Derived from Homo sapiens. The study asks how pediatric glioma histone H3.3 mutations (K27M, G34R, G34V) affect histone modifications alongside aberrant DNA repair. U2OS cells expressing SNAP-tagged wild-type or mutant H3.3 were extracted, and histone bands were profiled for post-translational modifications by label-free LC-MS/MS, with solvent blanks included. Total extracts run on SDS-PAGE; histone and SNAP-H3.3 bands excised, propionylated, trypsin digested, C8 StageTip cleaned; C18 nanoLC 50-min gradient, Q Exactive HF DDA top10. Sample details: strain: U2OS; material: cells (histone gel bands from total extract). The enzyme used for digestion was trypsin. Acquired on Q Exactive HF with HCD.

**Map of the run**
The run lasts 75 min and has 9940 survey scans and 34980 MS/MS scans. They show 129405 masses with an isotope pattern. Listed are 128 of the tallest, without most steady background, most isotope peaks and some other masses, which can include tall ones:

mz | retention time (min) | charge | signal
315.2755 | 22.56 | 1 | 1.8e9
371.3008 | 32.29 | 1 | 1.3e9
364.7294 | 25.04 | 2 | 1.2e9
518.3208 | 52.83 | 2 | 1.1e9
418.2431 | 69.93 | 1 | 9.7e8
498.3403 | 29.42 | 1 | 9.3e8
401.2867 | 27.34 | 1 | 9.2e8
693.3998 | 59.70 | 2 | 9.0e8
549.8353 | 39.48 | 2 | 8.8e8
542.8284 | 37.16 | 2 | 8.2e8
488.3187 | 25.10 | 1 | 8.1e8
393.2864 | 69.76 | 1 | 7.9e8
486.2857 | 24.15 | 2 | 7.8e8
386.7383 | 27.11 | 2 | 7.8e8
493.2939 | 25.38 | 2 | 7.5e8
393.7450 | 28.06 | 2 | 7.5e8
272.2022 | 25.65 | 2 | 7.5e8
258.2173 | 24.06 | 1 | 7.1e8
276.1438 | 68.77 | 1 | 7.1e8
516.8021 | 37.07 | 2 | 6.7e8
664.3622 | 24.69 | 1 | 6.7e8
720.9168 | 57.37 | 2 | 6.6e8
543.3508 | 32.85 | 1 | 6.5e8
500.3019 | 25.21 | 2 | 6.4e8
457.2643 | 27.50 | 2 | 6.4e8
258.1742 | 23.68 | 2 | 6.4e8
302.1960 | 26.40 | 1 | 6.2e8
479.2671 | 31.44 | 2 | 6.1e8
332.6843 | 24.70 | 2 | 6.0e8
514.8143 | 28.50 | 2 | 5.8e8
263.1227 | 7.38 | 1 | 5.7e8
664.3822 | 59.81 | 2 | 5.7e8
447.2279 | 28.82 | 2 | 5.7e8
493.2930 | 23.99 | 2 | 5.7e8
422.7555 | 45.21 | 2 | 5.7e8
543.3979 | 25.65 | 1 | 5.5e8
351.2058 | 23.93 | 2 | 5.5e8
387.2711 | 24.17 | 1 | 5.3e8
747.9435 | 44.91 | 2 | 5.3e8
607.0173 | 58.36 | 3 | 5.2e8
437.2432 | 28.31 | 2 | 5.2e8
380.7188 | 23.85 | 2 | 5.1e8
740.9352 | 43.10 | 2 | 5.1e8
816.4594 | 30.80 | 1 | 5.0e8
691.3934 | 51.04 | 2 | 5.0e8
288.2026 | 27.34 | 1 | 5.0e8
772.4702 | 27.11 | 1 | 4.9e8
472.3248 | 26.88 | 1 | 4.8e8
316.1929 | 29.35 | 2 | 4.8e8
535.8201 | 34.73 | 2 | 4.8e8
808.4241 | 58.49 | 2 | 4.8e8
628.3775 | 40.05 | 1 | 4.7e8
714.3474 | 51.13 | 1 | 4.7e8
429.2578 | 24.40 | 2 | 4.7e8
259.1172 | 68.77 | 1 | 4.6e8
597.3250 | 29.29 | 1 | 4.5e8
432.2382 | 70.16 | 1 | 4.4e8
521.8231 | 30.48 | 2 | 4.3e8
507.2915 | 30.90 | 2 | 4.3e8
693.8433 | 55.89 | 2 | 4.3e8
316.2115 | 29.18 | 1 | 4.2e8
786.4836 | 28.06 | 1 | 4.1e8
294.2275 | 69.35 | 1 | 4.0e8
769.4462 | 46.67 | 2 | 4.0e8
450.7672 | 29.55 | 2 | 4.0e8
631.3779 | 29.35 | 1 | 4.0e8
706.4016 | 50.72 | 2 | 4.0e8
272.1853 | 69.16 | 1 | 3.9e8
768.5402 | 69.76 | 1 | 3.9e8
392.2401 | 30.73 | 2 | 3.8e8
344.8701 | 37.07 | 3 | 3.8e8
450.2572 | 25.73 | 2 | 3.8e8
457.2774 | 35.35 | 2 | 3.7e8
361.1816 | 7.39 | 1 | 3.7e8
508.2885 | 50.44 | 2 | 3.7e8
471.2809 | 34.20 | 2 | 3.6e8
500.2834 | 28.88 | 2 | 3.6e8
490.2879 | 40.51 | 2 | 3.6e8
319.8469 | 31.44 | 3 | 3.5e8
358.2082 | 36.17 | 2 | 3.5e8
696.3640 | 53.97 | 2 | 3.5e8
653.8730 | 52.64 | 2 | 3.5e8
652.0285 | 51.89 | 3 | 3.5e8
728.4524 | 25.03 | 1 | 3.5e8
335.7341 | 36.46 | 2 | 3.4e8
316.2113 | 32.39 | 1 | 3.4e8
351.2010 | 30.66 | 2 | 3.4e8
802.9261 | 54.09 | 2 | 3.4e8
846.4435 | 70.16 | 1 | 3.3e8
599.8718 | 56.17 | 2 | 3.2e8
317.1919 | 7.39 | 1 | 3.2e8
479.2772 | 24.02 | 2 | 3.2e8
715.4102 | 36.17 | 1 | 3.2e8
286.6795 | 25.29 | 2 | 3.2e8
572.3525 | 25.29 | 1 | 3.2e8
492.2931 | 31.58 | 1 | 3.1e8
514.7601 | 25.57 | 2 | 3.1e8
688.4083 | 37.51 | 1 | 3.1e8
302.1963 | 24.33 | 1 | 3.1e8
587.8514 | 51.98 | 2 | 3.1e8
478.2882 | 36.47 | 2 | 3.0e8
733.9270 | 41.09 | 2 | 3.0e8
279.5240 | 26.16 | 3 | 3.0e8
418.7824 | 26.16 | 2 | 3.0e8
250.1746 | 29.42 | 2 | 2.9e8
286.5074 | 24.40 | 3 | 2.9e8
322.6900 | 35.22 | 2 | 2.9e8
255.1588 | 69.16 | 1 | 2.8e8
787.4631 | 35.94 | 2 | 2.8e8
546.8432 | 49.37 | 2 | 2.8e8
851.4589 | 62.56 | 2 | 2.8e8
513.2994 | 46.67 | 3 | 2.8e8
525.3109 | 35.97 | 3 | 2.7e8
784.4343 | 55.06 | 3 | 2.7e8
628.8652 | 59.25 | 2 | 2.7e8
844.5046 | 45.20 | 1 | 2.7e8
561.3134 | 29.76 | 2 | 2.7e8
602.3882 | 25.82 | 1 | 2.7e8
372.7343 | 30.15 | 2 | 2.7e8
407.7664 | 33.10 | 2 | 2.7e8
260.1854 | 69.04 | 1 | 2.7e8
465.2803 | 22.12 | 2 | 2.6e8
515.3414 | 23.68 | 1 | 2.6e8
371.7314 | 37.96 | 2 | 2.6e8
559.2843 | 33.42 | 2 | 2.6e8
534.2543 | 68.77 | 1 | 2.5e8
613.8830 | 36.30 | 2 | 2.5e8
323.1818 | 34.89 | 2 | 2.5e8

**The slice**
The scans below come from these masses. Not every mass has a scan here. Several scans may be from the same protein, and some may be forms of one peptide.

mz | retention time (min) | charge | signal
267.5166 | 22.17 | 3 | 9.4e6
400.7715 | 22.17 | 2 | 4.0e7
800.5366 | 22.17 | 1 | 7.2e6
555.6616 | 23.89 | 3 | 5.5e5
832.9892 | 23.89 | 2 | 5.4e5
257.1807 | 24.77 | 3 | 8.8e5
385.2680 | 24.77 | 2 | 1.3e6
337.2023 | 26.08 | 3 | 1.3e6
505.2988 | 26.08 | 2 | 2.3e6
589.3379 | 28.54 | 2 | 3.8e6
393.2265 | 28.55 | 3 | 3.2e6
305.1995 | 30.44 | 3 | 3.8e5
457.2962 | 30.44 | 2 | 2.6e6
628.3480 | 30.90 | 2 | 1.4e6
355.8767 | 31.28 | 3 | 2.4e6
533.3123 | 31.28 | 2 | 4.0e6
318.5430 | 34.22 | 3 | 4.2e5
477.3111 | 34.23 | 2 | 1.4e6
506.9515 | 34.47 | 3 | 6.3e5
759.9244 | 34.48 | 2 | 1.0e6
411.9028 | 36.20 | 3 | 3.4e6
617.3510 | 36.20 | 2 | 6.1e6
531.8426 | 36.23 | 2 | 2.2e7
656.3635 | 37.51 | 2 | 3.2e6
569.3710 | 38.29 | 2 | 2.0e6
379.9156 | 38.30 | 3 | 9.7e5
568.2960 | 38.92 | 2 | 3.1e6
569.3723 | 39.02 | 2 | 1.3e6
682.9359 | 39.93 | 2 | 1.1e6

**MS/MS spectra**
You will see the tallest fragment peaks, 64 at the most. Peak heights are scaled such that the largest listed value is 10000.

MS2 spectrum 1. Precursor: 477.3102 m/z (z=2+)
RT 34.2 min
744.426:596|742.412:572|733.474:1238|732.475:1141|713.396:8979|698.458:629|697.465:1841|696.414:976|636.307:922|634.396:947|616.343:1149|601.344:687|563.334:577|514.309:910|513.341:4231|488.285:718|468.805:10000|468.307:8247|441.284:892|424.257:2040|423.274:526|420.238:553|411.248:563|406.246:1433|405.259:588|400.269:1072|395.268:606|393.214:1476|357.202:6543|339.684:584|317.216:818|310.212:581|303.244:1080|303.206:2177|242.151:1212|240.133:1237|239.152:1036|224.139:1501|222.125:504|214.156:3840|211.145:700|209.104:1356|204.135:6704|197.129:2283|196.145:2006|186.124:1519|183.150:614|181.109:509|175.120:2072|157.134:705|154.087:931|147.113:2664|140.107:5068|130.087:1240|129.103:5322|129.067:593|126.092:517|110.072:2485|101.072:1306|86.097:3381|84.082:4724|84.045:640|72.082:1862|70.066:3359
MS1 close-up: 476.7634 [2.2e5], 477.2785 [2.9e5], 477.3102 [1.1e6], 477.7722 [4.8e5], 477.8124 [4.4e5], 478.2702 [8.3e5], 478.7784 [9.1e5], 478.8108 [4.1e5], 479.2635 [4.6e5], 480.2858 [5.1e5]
Possible identities:
1) QKK[+56.0262]PLVGK, good, 90%
Source protein: Large ribosomal subunit protein uL4 (RPL4, P36578)
Fragment assignments: 147.113 is y1, 204.135 is y2, 303.206 is y3, 513.341 is y5, 697.465 is y6, 441.284 is b3, 129.103 is y1-H2O, 130.087 is y1-NH3, 186.124 is y2-H2O, 239.152 is b2-H2O, 240.133 is b2-NH3, 423.274 is b3-H2O, 424.257 is b3-NH3, 634.396 is b5-NH3, 732.475 is b6-H2O, 101.072 is a1, 468.307 is p-H2O++, 468.805 is p-NH3++, 183.150 is PL-CO internal, 211.145 is PL internal, 310.212 is PLV internal, 395.268 is K[+56.0262]PL internal, 70.066 is immonium P, 72.082 is immonium V, 84.045 is immonium Q-NH3, 84.082 is immonium K-NH3, 86.097 is immonium L/I

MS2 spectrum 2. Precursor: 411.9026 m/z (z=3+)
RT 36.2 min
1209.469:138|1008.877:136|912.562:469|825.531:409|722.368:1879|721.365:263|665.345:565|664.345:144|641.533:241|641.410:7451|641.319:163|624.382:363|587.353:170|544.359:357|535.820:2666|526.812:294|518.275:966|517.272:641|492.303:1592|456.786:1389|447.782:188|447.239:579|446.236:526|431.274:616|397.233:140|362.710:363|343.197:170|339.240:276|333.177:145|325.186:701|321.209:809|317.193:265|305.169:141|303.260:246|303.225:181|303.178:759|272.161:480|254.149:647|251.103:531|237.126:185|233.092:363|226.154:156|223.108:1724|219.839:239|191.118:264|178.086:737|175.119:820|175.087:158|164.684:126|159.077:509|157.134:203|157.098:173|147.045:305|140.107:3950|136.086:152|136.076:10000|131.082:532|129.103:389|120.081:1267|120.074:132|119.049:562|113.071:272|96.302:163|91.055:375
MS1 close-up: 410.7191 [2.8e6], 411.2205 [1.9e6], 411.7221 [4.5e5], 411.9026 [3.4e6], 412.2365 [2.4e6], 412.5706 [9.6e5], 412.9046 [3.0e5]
Possible identities:
1) YSASK[+56.0262]PLKGAR, good, 90%
Source protein: Adenosylhomocysteinase (AHCY, P23526)
Fragment assignments: 175.119 is y1, 303.178 is y3, 431.274 is y4, 544.359 is y5, 641.410 is y6, 321.209 is y6++, 825.531 is y7, 912.562 is y8, 456.786 is y8++, 492.303 is y9++, 535.820 is y10++, 251.103 is b2, 624.382 is y6-NH3, 447.782 is y8-H2O++, 526.812 is y10-H2O++, 233.092 is b2-H2O, 223.108 is a2, 131.082 is SA-CO internal, 159.077 is SA internal, 254.149 is SK[+56.0262]-H2O internal, 272.161 is SK[+56.0262] internal, 325.186 is ASK[+56.0262]-H2O internal, 339.240 is PLK internal, 343.197 is ASK[+56.0262] internal, 136.076 is immonium Y

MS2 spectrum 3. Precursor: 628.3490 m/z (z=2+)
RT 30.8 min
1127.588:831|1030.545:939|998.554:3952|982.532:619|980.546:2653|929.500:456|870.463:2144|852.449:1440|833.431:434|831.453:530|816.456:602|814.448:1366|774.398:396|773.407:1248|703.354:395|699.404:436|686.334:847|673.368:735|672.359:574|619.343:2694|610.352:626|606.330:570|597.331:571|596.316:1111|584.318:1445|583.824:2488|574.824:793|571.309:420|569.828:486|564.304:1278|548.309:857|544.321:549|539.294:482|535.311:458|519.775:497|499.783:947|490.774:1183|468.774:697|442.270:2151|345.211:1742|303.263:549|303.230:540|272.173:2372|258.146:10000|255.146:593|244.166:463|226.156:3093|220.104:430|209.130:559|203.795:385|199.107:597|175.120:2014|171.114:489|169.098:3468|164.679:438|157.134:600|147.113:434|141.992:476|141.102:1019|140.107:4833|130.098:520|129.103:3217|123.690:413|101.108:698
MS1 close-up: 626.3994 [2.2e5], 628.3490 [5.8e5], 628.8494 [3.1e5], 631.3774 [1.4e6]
Possible identities:
1) KPTTEEK[+56.0262]KPAA, tentative, 45%
2) KPTTEEKK[+56.0262]PAA, tentative, 45%
Source protein: Large ribosomal subunit protein uL4 (RPL4, P36578)
Fragment assignments for the first candidate: 258.146 is y3, 699.404 is y6, 929.500 is y8, 1030.545 is y9, 1127.588 is y10, 564.304 is y10++, 226.156 is b2, 686.334 is b6, 870.463 is b7, 998.554 is b8, 499.783 is b8++, 548.309 is b9++, 583.824 is b10++, 209.130 is b2-NH3, 852.449 is b7-H2O, 980.546 is b8-H2O, 490.774 is b8-H2O++, 539.294 is b9-H2O++, 574.824 is b10-H2O++, 101.108 is a1, 619.343 is p-H2O++, 141.102 is PA-CO internal, 169.098 is PA internal, 171.114 is PT-CO internal, 199.107 is PT internal, 442.270 is EK[+56.0262]K internal, 571.309 is EEK[+56.0262]K internal

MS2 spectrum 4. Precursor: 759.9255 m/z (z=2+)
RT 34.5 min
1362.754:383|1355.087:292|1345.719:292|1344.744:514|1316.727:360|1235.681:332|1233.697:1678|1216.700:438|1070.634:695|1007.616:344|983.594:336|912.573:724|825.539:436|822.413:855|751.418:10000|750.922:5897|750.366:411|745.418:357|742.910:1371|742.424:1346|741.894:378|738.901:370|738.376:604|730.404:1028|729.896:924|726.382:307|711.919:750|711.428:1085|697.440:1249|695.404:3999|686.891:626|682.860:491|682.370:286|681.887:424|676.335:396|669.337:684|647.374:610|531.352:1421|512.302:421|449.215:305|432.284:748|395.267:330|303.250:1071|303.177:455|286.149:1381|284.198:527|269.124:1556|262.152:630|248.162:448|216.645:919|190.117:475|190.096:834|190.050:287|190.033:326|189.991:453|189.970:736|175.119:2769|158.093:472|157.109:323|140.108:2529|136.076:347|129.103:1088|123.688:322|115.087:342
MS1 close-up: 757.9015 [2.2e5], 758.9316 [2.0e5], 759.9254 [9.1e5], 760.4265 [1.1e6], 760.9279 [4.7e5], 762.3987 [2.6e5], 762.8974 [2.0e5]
Compared with scan 2, the neutral mass is about 285.15 Da heavier. Recurring here: scan 2's y1, y3, y7 and y8.
Possible identities:
1) ERYSASKPLK[+56.0262]GAR, good, 90%
Source protein: Adenosylhomocysteinase (AHCY, P23526)
Fragment assignments: 175.119 is y1, 303.177 is y3, 697.440 is y6, 825.539 is y7, 912.573 is y8, 983.594 is y9, 1070.634 is y10, 1233.697 is y11, 695.404 is y12++, 286.149 is b2, 449.215 is b3, 822.413 is b7, 1344.744 is b12, 157.109 is y1-H2O, 158.093 is y1-NH3, 686.891 is y12-NH3++, 269.124 is b2-NH3, 1316.727 is a12, 750.922 is p-H2O++, 751.418 is p-NH3++, 395.267 is PLK[+56.0262] internal, 136.076 is immonium Y

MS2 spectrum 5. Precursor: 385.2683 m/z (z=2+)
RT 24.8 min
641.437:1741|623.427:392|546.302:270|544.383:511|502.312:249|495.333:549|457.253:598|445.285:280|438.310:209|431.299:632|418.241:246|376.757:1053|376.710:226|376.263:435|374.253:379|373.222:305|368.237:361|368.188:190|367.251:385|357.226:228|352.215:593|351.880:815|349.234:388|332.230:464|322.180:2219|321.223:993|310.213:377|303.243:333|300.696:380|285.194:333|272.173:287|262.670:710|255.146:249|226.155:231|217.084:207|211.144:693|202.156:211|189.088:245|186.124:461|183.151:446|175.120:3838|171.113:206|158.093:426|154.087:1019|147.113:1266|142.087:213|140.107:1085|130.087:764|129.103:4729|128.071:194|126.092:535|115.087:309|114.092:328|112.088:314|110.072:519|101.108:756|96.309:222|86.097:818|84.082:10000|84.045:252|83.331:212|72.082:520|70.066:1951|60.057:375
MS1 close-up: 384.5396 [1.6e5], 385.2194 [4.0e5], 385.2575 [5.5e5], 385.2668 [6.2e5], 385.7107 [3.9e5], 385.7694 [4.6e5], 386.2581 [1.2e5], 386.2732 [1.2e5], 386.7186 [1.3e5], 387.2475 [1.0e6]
Possible identities:
1) KPLVGKK, firm, 99%
Source protein: Large ribosomal subunit protein uL4 (RPL4, P36578)
Fragment assignments: 147.113 is y1, 332.230 is y3, 431.299 is y4, 544.383 is y5, 641.437 is y6, 321.223 is y6++, 226.155 is b2, 438.310 is b4, 495.333 is b5, 623.427 is b6, 129.103 is y1-H2O, 130.087 is y1-NH3, 211.144 is b4-NH3++, 101.108 is a1, 376.263 is p-H2O++, 376.757 is p-NH3++, 285.194 is VGK internal, 310.213 is PLV internal, 70.066 is immonium P, 72.082 is immonium V, 84.082 is immonium K-NH3, 86.097 is immonium L/I

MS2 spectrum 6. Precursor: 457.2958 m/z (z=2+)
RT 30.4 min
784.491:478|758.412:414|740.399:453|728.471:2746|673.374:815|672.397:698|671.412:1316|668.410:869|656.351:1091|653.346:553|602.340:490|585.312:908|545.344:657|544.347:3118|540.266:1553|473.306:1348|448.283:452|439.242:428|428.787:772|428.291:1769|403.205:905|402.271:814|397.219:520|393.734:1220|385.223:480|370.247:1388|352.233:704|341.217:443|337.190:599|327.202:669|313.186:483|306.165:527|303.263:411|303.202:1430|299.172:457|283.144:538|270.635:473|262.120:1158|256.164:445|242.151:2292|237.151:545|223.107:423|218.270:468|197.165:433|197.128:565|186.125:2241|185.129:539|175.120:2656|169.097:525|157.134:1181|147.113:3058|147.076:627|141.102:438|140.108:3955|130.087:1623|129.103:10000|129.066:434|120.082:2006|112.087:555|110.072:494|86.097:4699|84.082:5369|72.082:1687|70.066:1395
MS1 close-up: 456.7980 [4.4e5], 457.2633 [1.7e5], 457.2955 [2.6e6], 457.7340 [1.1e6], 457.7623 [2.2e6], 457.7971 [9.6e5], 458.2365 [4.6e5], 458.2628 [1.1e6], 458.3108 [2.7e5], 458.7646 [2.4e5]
Possible identities:
1) GKK[+56.0262]AAVGVK, good, 90%
Source protein: Large ribosomal subunit protein uL4 (RPL4, P36578)
Fragment assignments: 147.113 is y1, 303.202 is y3, 402.271 is y4, 473.306 is y5, 544.347 is y6, 728.471 is y7, 428.787 is y8++, 186.125 is b2, 370.247 is b3, 668.410 is b7, 129.103 is y1-H2O, 130.087 is y1-NH3, 169.097 is b2-NH3, 352.233 is b3-H2O, 242.151 is AAV internal, 256.164 is VGV internal, 299.172 is AAVG internal, 327.202 is K[+56.0262]AA internal, 72.082 is immonium V, 84.082 is immonium K-NH3

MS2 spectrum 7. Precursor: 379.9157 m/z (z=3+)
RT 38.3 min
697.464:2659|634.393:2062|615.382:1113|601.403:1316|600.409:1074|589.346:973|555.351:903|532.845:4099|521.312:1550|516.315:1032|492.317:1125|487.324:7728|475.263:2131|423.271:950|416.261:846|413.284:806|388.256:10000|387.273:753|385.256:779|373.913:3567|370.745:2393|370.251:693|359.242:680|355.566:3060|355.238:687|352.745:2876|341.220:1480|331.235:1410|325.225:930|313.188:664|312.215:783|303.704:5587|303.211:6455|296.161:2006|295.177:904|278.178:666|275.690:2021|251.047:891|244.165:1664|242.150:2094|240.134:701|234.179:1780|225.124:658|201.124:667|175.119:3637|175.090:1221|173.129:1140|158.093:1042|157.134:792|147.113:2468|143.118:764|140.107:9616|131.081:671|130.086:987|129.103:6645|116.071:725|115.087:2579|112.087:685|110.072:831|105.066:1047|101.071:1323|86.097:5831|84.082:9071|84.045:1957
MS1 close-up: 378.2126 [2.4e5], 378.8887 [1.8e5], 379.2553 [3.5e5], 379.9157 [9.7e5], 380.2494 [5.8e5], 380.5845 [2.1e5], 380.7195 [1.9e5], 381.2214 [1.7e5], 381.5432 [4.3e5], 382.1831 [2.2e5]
Against scan 1, this peptide measures about 184.12 Da heavier. Shared peaks include scan 1's y1. Shifted by that mass: scan 1's y2 to 388.256 (y3 here), y3 to 487.324 (y4 here), y5 to 697.464 (y6 here).
Possible identities:
1) QK[+56.0262]KPLVGK[+56.0262]K, good, 90%
Source protein: Large ribosomal subunit protein uL4 (RPL4, P36578)
Fragment assignments: 147.113 is y1, 331.235 is y2, 388.256 is y3, 487.324 is y4, 244.165 is y4++, 600.409 is y5, 697.464 is y6, 413.284 is y7++, 313.188 is b2, 129.103 is y1-H2O, 130.086 is y1-NH3, 295.177 is b2-H2O, 296.161 is b2-NH3, 423.271 is b3-H2O, 521.312 is b4-NH3, 634.393 is b5-NH3, 101.071 is a1, 373.913 is p-H2O+++, 341.220 is VGK[+56.0262] internal, 84.045 is immonium Q-NH3, 84.082 is immonium K-NH3, 86.097 is immonium L/I

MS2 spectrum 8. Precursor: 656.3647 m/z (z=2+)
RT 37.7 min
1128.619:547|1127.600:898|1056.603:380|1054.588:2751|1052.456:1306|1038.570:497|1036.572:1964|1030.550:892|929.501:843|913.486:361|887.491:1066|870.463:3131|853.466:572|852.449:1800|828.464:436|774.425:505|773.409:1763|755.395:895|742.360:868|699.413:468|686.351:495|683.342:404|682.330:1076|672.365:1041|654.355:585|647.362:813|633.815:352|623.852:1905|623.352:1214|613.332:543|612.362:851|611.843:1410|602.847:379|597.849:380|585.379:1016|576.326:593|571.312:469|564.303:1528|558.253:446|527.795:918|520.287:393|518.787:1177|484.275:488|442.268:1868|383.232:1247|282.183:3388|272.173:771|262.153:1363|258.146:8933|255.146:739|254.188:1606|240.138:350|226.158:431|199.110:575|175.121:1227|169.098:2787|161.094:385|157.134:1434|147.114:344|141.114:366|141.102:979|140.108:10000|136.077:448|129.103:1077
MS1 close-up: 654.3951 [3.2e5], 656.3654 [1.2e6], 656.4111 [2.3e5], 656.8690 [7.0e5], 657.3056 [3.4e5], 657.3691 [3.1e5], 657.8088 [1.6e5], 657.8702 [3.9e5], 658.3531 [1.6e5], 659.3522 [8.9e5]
Possible identities:
1) [+56.0262]-KPTTEEKK[+56.0262]PAA, good, 85%
2) K[+56.0262]PTTEEKK[+56.0262]PAA, speculative, 5%
Source protein: Large ribosomal subunit protein uL4 (RPL4, P36578)
Fragment assignments for the first candidate: 161.094 is y2, 258.146 is y3, 442.268 is y4, 699.413 is y6, 828.464 is y7, 929.501 is y8, 1030.550 is y9, 1127.600 is y10, 564.303 is y10++, 282.183 is b2, 383.232 is b3, 484.275 is b4, 613.332 is b5, 742.360 is b6, 870.463 is b7, 1054.588 is b8, 527.795 is b8++, 576.326 is b9++, 611.843 is b10++, 240.138 is y3-H2O, 852.449 is b7-H2O, 1036.572 is b8-H2O, 518.787 is b8-H2O++, 157.134 is a1, 254.188 is a2, 647.362 is p-H2O++, 141.102 is PA-CO internal, 169.098 is PA internal, 199.110 is PT internal, 571.312 is EEKK[+56.0262] internal

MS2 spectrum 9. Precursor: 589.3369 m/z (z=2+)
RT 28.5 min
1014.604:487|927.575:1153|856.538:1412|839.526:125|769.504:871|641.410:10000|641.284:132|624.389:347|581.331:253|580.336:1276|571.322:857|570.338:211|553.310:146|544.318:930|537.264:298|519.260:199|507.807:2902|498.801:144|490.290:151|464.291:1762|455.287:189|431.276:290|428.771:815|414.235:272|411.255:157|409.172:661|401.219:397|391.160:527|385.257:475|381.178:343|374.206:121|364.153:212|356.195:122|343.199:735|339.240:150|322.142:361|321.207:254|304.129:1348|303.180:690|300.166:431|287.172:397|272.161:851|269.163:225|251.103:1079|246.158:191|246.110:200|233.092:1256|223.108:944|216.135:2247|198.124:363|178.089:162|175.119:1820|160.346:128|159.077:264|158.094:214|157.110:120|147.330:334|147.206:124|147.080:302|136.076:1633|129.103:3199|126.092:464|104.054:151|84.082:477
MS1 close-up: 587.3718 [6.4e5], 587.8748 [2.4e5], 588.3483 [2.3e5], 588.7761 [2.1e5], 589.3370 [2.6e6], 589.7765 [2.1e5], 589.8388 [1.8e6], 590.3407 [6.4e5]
Against scan 2, this peptide measures about 56.03 Da lighter. Shared peaks include that scan's b2, y1, y3, y4, y6 and y6++. Shifted by that mass, divided by the ion's charge: scan 2's y7 to 769.504, y8 to 856.538, y8++ to 428.771, y9++ to 464.291, y10++ to 507.807.
Possible identities:
1) YSASKPLKGAR, firm, 99%
Source protein: Adenosylhomocysteinase (AHCY, P23526)
Fragment assignments: 175.119 is y1, 246.158 is y2, 303.180 is y3, 431.276 is y4, 641.410 is y6, 321.207 is y6++, 769.504 is y7, 385.257 is y7++, 856.538 is y8, 428.771 is y8++, 927.575 is y9, 464.291 is y9++, 1014.604 is y10, 507.807 is y10++, 251.103 is b2, 322.142 is b3, 409.172 is b4, 537.264 is b5, 374.206 is b7++, 157.110 is y1-H2O, 158.094 is y1-NH3, 624.389 is y6-NH3, 455.287 is y9-H2O++, 498.801 is y10-H2O++, 233.092 is b2-H2O, 304.129 is b3-H2O, 391.160 is b4-H2O, 519.260 is b5-H2O, 223.108 is a2, 381.178 is a4, 580.336 is p-H2O++, 159.077 is SA internal, 198.124 is SK-H2O internal, 216.135 is SK internal, 246.110 is SAS internal, 269.163 is ASK-H2O internal, 287.172 is ASK internal, 339.240 is KPL internal, 84.082 is immonium K-NH3, 136.076 is immonium Y

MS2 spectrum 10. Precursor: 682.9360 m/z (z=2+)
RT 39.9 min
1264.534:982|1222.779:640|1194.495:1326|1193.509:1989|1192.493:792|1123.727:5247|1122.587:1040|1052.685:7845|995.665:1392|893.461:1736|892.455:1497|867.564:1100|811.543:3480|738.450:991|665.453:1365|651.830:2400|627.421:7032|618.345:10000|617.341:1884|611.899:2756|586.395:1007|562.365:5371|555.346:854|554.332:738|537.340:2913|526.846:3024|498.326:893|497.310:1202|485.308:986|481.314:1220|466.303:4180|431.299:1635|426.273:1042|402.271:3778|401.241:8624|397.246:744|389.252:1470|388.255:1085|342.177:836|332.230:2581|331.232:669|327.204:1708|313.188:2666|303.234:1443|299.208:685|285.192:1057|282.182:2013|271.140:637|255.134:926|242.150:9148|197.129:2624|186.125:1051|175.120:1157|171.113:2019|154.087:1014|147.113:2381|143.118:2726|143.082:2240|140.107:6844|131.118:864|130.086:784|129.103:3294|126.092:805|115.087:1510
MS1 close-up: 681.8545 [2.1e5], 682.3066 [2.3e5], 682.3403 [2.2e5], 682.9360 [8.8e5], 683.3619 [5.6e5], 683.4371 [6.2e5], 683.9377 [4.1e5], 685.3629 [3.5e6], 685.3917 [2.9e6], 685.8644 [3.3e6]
Possible identities:
1) AAVAGK[+56.0262]K[+56.0262]PVVGKK, good, 90%
Source protein: Large ribosomal subunit protein uL4 (RPL4, P36578)
Fragment assignments: 147.113 is y1, 332.230 is y3, 431.299 is y4, 627.421 is y6, 811.543 is y7, 995.665 is y8, 1052.685 is y9, 526.846 is y9++, 1123.727 is y10, 562.365 is y10++, 611.899 is y11++, 143.082 is b2, 242.150 is b3, 313.188 is b4, 554.332 is b6, 738.450 is b7, 129.103 is y1-H2O, 130.086 is y1-NH3, 115.087 is a2, 285.192 is a4, 143.118 is AV-CO internal, 171.113 is AV internal, 186.125 is GK internal, 197.129 is PV internal, 282.182 is K[+56.0262]P internal, 426.273 is GK[+56.0262]K[+56.0262] internal, 466.303 is K[+56.0262]K[+56.0262]P internal, 481.314 is PVVGK internal, 497.310 is AGK[+56.0262]K[+56.0262] internal

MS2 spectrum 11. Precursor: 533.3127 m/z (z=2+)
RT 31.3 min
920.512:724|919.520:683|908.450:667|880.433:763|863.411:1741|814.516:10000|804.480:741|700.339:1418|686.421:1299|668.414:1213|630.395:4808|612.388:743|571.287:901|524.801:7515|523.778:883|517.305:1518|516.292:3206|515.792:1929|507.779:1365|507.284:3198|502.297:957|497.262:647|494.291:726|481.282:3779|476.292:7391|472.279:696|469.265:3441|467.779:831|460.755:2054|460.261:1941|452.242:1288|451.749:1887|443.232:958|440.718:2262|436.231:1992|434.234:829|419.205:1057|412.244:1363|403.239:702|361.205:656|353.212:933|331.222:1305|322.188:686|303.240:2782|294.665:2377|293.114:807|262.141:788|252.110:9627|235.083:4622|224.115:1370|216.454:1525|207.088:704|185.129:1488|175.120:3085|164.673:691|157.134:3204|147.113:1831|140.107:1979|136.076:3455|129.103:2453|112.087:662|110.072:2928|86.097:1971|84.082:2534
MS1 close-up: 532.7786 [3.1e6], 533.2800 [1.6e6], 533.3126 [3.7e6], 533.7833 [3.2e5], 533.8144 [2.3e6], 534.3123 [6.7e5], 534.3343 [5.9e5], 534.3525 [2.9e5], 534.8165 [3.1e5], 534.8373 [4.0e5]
Possible identities:
1) NHK[+56.0262]LRVDK, good, 90%
Source protein: Large ribosomal subunit protein uL4 (RPL4, P36578)
Fragment assignments: 147.113 is y1, 262.141 is y2, 361.205 is y3, 630.395 is y5, 814.516 is y6, 476.292 is y7++, 252.110 is b2, 436.231 is b3, 353.212 is b5++, 804.480 is b6, 919.520 is b7, 460.261 is b7++, 129.103 is y1-H2O, 612.388 is y5-H2O, 467.779 is y7-NH3++, 235.083 is b2-NH3, 419.205 is b3-NH3, 451.749 is b7-NH3++, 224.115 is a2, 524.801 is p-NH3++, 322.188 is HK[+56.0262] internal, 84.082 is immonium K-NH3, 86.097 is immonium L/I, 110.072 is immonium H, 112.087 is immonium R-NH3

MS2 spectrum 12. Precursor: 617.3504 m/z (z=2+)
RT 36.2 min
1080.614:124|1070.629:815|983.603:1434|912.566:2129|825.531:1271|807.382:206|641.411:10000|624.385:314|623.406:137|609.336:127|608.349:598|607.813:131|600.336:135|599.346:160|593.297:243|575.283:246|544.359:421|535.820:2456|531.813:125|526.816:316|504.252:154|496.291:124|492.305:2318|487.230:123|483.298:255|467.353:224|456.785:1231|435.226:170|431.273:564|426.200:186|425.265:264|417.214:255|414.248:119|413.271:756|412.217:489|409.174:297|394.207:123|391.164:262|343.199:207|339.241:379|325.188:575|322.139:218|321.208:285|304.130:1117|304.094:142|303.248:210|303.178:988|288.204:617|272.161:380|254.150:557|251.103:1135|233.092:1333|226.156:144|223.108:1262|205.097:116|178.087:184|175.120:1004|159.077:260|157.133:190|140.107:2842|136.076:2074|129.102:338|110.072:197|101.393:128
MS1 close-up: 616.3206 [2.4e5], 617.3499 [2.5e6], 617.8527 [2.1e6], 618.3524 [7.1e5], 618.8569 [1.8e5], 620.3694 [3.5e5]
Same neutral mass as scan 2, in a different charge state and at about the same time. Shared peaks include that scan's y5, y6, y6++, y7, y8, y8++, y9++ and y10++.
Possible identities:
1) YSASK[+56.0262]PLKGAR, good, 90%
Source protein: Adenosylhomocysteinase (AHCY, P23526)
Fragment assignments: 175.120 is y1, 303.178 is y3, 431.273 is y4, 544.359 is y5, 641.411 is y6, 321.208 is y6++, 825.531 is y7, 413.271 is y7++, 912.566 is y8, 456.785 is y8++, 983.603 is y9, 492.305 is y9++, 1070.629 is y10, 535.820 is y10++, 251.103 is b2, 322.139 is b3, 409.174 is b4, 593.297 is b5, 414.248 is y4-NH3, 624.385 is y6-NH3, 483.298 is y9-H2O++, 526.816 is y10-H2O++, 233.092 is b2-H2O, 304.130 is b3-H2O, 391.164 is b4-H2O, 575.283 is b5-H2O, 223.108 is a2, 608.349 is p-H2O++, 159.077 is SA internal, 254.150 is SK[+56.0262]-H2O internal, 272.161 is SK[+56.0262] internal, 325.188 is ASK[+56.0262]-H2O internal, 339.241 is PLK internal, 343.199 is ASK[+56.0262] internal, 136.076 is immonium Y

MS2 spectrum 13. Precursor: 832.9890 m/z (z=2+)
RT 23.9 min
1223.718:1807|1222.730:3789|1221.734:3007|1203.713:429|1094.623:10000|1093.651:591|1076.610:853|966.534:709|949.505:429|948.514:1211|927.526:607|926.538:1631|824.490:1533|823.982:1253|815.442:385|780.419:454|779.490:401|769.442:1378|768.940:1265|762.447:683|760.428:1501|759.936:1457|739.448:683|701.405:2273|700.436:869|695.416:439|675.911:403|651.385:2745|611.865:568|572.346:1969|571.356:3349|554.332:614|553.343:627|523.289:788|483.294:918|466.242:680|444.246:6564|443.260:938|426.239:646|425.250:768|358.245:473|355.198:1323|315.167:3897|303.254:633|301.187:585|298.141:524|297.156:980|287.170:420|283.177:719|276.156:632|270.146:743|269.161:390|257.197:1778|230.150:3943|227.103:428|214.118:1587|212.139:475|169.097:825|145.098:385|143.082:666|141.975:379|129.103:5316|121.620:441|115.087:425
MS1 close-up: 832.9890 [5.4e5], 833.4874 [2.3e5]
Possible identities:
1) AAATKKPAPEKKPAEK, firm, 99%
Source protein: Large ribosomal subunit protein uL4 (RPL4, P36578)
Fragment assignments: 276.156 is y2, 444.246 is y4, 572.346 is y5, 700.436 is y6, 926.538 is y8, 1094.623 is y10, 611.865 is y11++, 675.911 is y12++, 143.082 is b2, 214.118 is b3, 315.167 is b4, 443.260 is b5, 571.356 is b6, 739.448 is b8, 1221.734 is b12, 695.416 is b14++, 759.936 is b15++, 129.103 is y1-H2O, 297.156 is b4-H2O, 425.250 is b5-H2O, 426.239 is b5-NH3, 553.343 is b6-H2O, 554.332 is b6-NH3, 651.385 is b7-NH3, 948.514 is b10-NH3, 1076.610 is b11-NH3, 1203.713 is b12-H2O, 115.087 is a2, 287.170 is a4, 823.982 is p-H2O++, 169.097 is PA internal, 212.139 is TK-H2O internal, 227.103 is PE internal, 230.150 is TK internal, 257.197 is KK internal, 283.177 is ATK-H2O internal, 298.141 is APE internal, 301.187 is ATK internal, 355.198 is PEK internal, 358.245 is TKK internal, 483.294 is PEKK internal, 523.289 is PAPEK internal, 824.490 is p-H2O++ isotope, 1222.730 is b12 isotope

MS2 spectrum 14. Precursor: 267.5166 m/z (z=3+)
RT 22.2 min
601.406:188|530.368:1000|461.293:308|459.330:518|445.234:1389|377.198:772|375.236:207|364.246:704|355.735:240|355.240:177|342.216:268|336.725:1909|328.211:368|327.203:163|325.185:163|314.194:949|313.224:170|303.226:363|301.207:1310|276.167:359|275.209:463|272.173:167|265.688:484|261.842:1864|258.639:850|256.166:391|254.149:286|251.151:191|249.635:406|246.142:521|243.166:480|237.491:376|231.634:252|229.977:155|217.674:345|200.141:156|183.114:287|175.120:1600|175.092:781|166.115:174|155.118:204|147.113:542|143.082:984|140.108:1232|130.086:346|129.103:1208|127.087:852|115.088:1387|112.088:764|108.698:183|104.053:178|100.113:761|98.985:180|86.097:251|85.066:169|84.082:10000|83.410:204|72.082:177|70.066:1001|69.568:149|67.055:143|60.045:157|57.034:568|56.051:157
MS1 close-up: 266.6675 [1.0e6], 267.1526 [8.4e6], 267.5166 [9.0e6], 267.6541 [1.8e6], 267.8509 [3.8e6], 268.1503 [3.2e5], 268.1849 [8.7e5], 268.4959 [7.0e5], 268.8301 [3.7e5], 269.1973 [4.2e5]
Possible identities:
1) KAAVGVKK, good, 95%
Source protein: Large ribosomal subunit protein uL4 (RPL4, P36578)
Fragment assignments: 147.113 is y1, 275.209 is y2, 530.368 is y5, 265.688 is y5++, 601.406 is y6, 301.207 is y6++, 336.725 is y7++, 200.141 is b2, 129.103 is y1-H2O, 130.086 is y1-NH3, 328.211 is y7-NH3++, 183.114 is b2-NH3, 254.149 is b3-NH3, 127.087 is b3-H2O++, 261.842 is p-NH3+++, 256.166 is VGV internal, 327.203 is AVGV internal, 72.082 is immonium V, 84.082 is immonium K-NH3

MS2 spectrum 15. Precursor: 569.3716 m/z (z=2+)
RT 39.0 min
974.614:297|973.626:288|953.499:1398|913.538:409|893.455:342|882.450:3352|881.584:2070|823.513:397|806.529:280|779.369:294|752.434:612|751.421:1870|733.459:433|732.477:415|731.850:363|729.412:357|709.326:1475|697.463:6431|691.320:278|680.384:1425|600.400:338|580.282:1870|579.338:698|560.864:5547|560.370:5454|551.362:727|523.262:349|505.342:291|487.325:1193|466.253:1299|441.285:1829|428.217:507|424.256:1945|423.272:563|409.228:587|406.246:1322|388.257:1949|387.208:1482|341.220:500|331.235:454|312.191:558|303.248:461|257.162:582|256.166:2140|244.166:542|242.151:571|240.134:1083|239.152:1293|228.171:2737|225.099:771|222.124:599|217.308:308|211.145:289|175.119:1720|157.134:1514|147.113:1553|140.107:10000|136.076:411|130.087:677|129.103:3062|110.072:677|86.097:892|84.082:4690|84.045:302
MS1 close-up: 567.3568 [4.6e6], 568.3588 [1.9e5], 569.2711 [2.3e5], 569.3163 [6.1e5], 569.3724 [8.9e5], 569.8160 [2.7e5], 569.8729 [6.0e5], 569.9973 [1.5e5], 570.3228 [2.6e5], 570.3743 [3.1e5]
Same neutral mass as scan 7, at another charge. A modification may sit on another residue here, which would move the fragments between the two sites. Recurring here: scan 7's y1, y2, y3, y4, y4++ and y6.
Possible identities:
1) QKK[+56.0262]PLVGK[+56.0262]K, good, 90%
Source protein: Large ribosomal subunit protein uL4 (RPL4, P36578)
Fragment assignments: 147.113 is y1, 331.235 is y2, 388.257 is y3, 487.325 is y4, 244.166 is y4++, 697.463 is y6, 881.584 is y7, 505.342 is y8++, 257.162 is b2, 441.285 is b3, 129.103 is y1-H2O, 130.087 is y1-NH3, 239.152 is b2-H2O, 240.134 is b2-NH3, 423.272 is b3-H2O, 424.256 is b3-NH3, 732.477 is b6-H2O, 733.459 is b6-NH3, 973.626 is b8-H2O, 974.614 is b8-NH3, 560.370 is p-H2O++, 560.864 is p-NH3++, 211.145 is PL internal, 242.151 is GK[+56.0262] internal, 341.220 is VGK[+56.0262] internal, 84.045 is immonium Q-NH3, 84.082 is immonium K-NH3, 86.097 is immonium L/I

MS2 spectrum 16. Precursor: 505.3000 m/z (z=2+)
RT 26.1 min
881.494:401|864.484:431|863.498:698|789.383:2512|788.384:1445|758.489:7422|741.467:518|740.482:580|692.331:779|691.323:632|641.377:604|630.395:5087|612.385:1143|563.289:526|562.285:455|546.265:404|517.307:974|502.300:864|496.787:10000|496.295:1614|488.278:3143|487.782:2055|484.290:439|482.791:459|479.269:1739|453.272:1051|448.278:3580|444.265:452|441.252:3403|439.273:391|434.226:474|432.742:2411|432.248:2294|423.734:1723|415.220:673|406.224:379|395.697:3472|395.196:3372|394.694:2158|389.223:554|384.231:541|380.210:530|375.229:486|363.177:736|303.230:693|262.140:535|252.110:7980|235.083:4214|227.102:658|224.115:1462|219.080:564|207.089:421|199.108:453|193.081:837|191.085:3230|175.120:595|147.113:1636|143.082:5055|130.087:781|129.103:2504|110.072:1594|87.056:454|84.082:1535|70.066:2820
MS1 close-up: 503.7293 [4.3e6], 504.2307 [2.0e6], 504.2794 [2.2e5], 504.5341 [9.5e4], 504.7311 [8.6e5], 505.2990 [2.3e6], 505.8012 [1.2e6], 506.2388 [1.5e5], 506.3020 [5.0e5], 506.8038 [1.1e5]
Compared with scan 11, the neutral mass is about 56.03 Da lighter. The peaks in common include scan 11's b2, y1, y2 and y5. Moved by the same mass, divided by the ion's charge: that scan's b7++ to 432.248, y6 to 758.489, y7++ to 448.278.
Possible identities:
1) NHKLRVDK, firm, 99%
Source protein: Large ribosomal subunit protein uL4 (RPL4, P36578)
Fragment assignments: 147.113 is y1, 262.140 is y2, 517.307 is y4, 630.395 is y5, 758.489 is y6, 448.278 is y7++, 252.110 is b2, 432.248 is b7++, 129.103 is y1-H2O, 130.087 is y1-NH3, 612.385 is y5-H2O, 740.482 is y6-H2O, 741.467 is y6-NH3, 439.273 is y7-H2O++, 235.083 is b2-NH3, 363.177 is b3-NH3, 423.734 is b7-NH3++, 87.056 is a1, 224.115 is a2, 496.295 is p-H2O++, 496.787 is p-NH3++, 484.290 is LRVD internal, 84.082 is immonium K-NH3, 110.072 is immonium H

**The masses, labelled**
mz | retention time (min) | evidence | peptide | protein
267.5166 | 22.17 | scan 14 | KAAVGVKK | RPL4
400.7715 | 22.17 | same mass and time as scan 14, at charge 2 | KAAVGVKK | RPL4
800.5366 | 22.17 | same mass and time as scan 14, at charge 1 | KAAVGVKK | RPL4
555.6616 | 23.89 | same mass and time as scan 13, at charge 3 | AAATKKPAPEKKPAEK | RPL4
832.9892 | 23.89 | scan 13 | AAATKKPAPEKKPAEK | RPL4
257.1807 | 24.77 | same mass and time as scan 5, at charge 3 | KPLVGKK | RPL4
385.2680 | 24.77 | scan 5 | KPLVGKK | RPL4
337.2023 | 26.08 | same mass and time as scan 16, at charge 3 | NHKLRVDK | RPL4
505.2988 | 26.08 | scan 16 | NHKLRVDK | RPL4
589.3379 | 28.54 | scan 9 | YSASKPLKGAR | AHCY
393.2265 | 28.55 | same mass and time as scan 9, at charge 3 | YSASKPLKGAR | AHCY
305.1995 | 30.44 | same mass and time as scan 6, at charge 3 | GKK[+56.0262]AAVGVK | RPL4
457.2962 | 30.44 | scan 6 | GKK[+56.0262]AAVGVK | RPL4
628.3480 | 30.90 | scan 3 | KPTTEEK[+56.0262]KPAA (site uncertain) | RPL4
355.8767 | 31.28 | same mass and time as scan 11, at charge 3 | NHK[+56.0262]LRVDK | RPL4
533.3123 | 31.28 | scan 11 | NHK[+56.0262]LRVDK | RPL4
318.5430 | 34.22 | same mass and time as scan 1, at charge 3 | QKK[+56.0262]PLVGK | RPL4
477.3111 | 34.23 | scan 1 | QKK[+56.0262]PLVGK | RPL4
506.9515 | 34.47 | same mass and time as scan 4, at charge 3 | ERYSASKPLK[+56.0262]GAR | AHCY
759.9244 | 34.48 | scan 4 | ERYSASKPLK[+56.0262]GAR | AHCY
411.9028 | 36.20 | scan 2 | YSASK[+56.0262]PLKGAR | AHCY
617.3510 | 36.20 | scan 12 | YSASK[+56.0262]PLKGAR | AHCY
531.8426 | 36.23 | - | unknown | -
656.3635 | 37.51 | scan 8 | [+56.0262]-KPTTEEKK[+56.0262]PAA (site uncertain) | RPL4
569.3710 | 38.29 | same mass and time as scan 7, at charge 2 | QK[+56.0262]KPLVGK[+56.0262]K | RPL4
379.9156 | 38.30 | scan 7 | QK[+56.0262]KPLVGK[+56.0262]K | RPL4
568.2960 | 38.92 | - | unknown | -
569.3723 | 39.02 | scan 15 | QKK[+56.0262]PLVGK[+56.0262]K | RPL4
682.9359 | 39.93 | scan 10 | AAVAGK[+56.0262]K[+56.0262]PVVGKK | RPL4

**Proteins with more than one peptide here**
- Scans 1, 3, 5, 6, 7, 8, 10, 11, 13, 14, 15 and 16: 9 peptides of Large ribosomal subunit protein uL4 (RPL4, P36578). These scans cover residues 346-353 and 369-427 of its 427 residues.
- Scans 2, 4, 9 and 12: 2 peptides of Adenosylhomocysteinase (AHCY, P23526). These scans cover residues 37-49 of its 432 residues.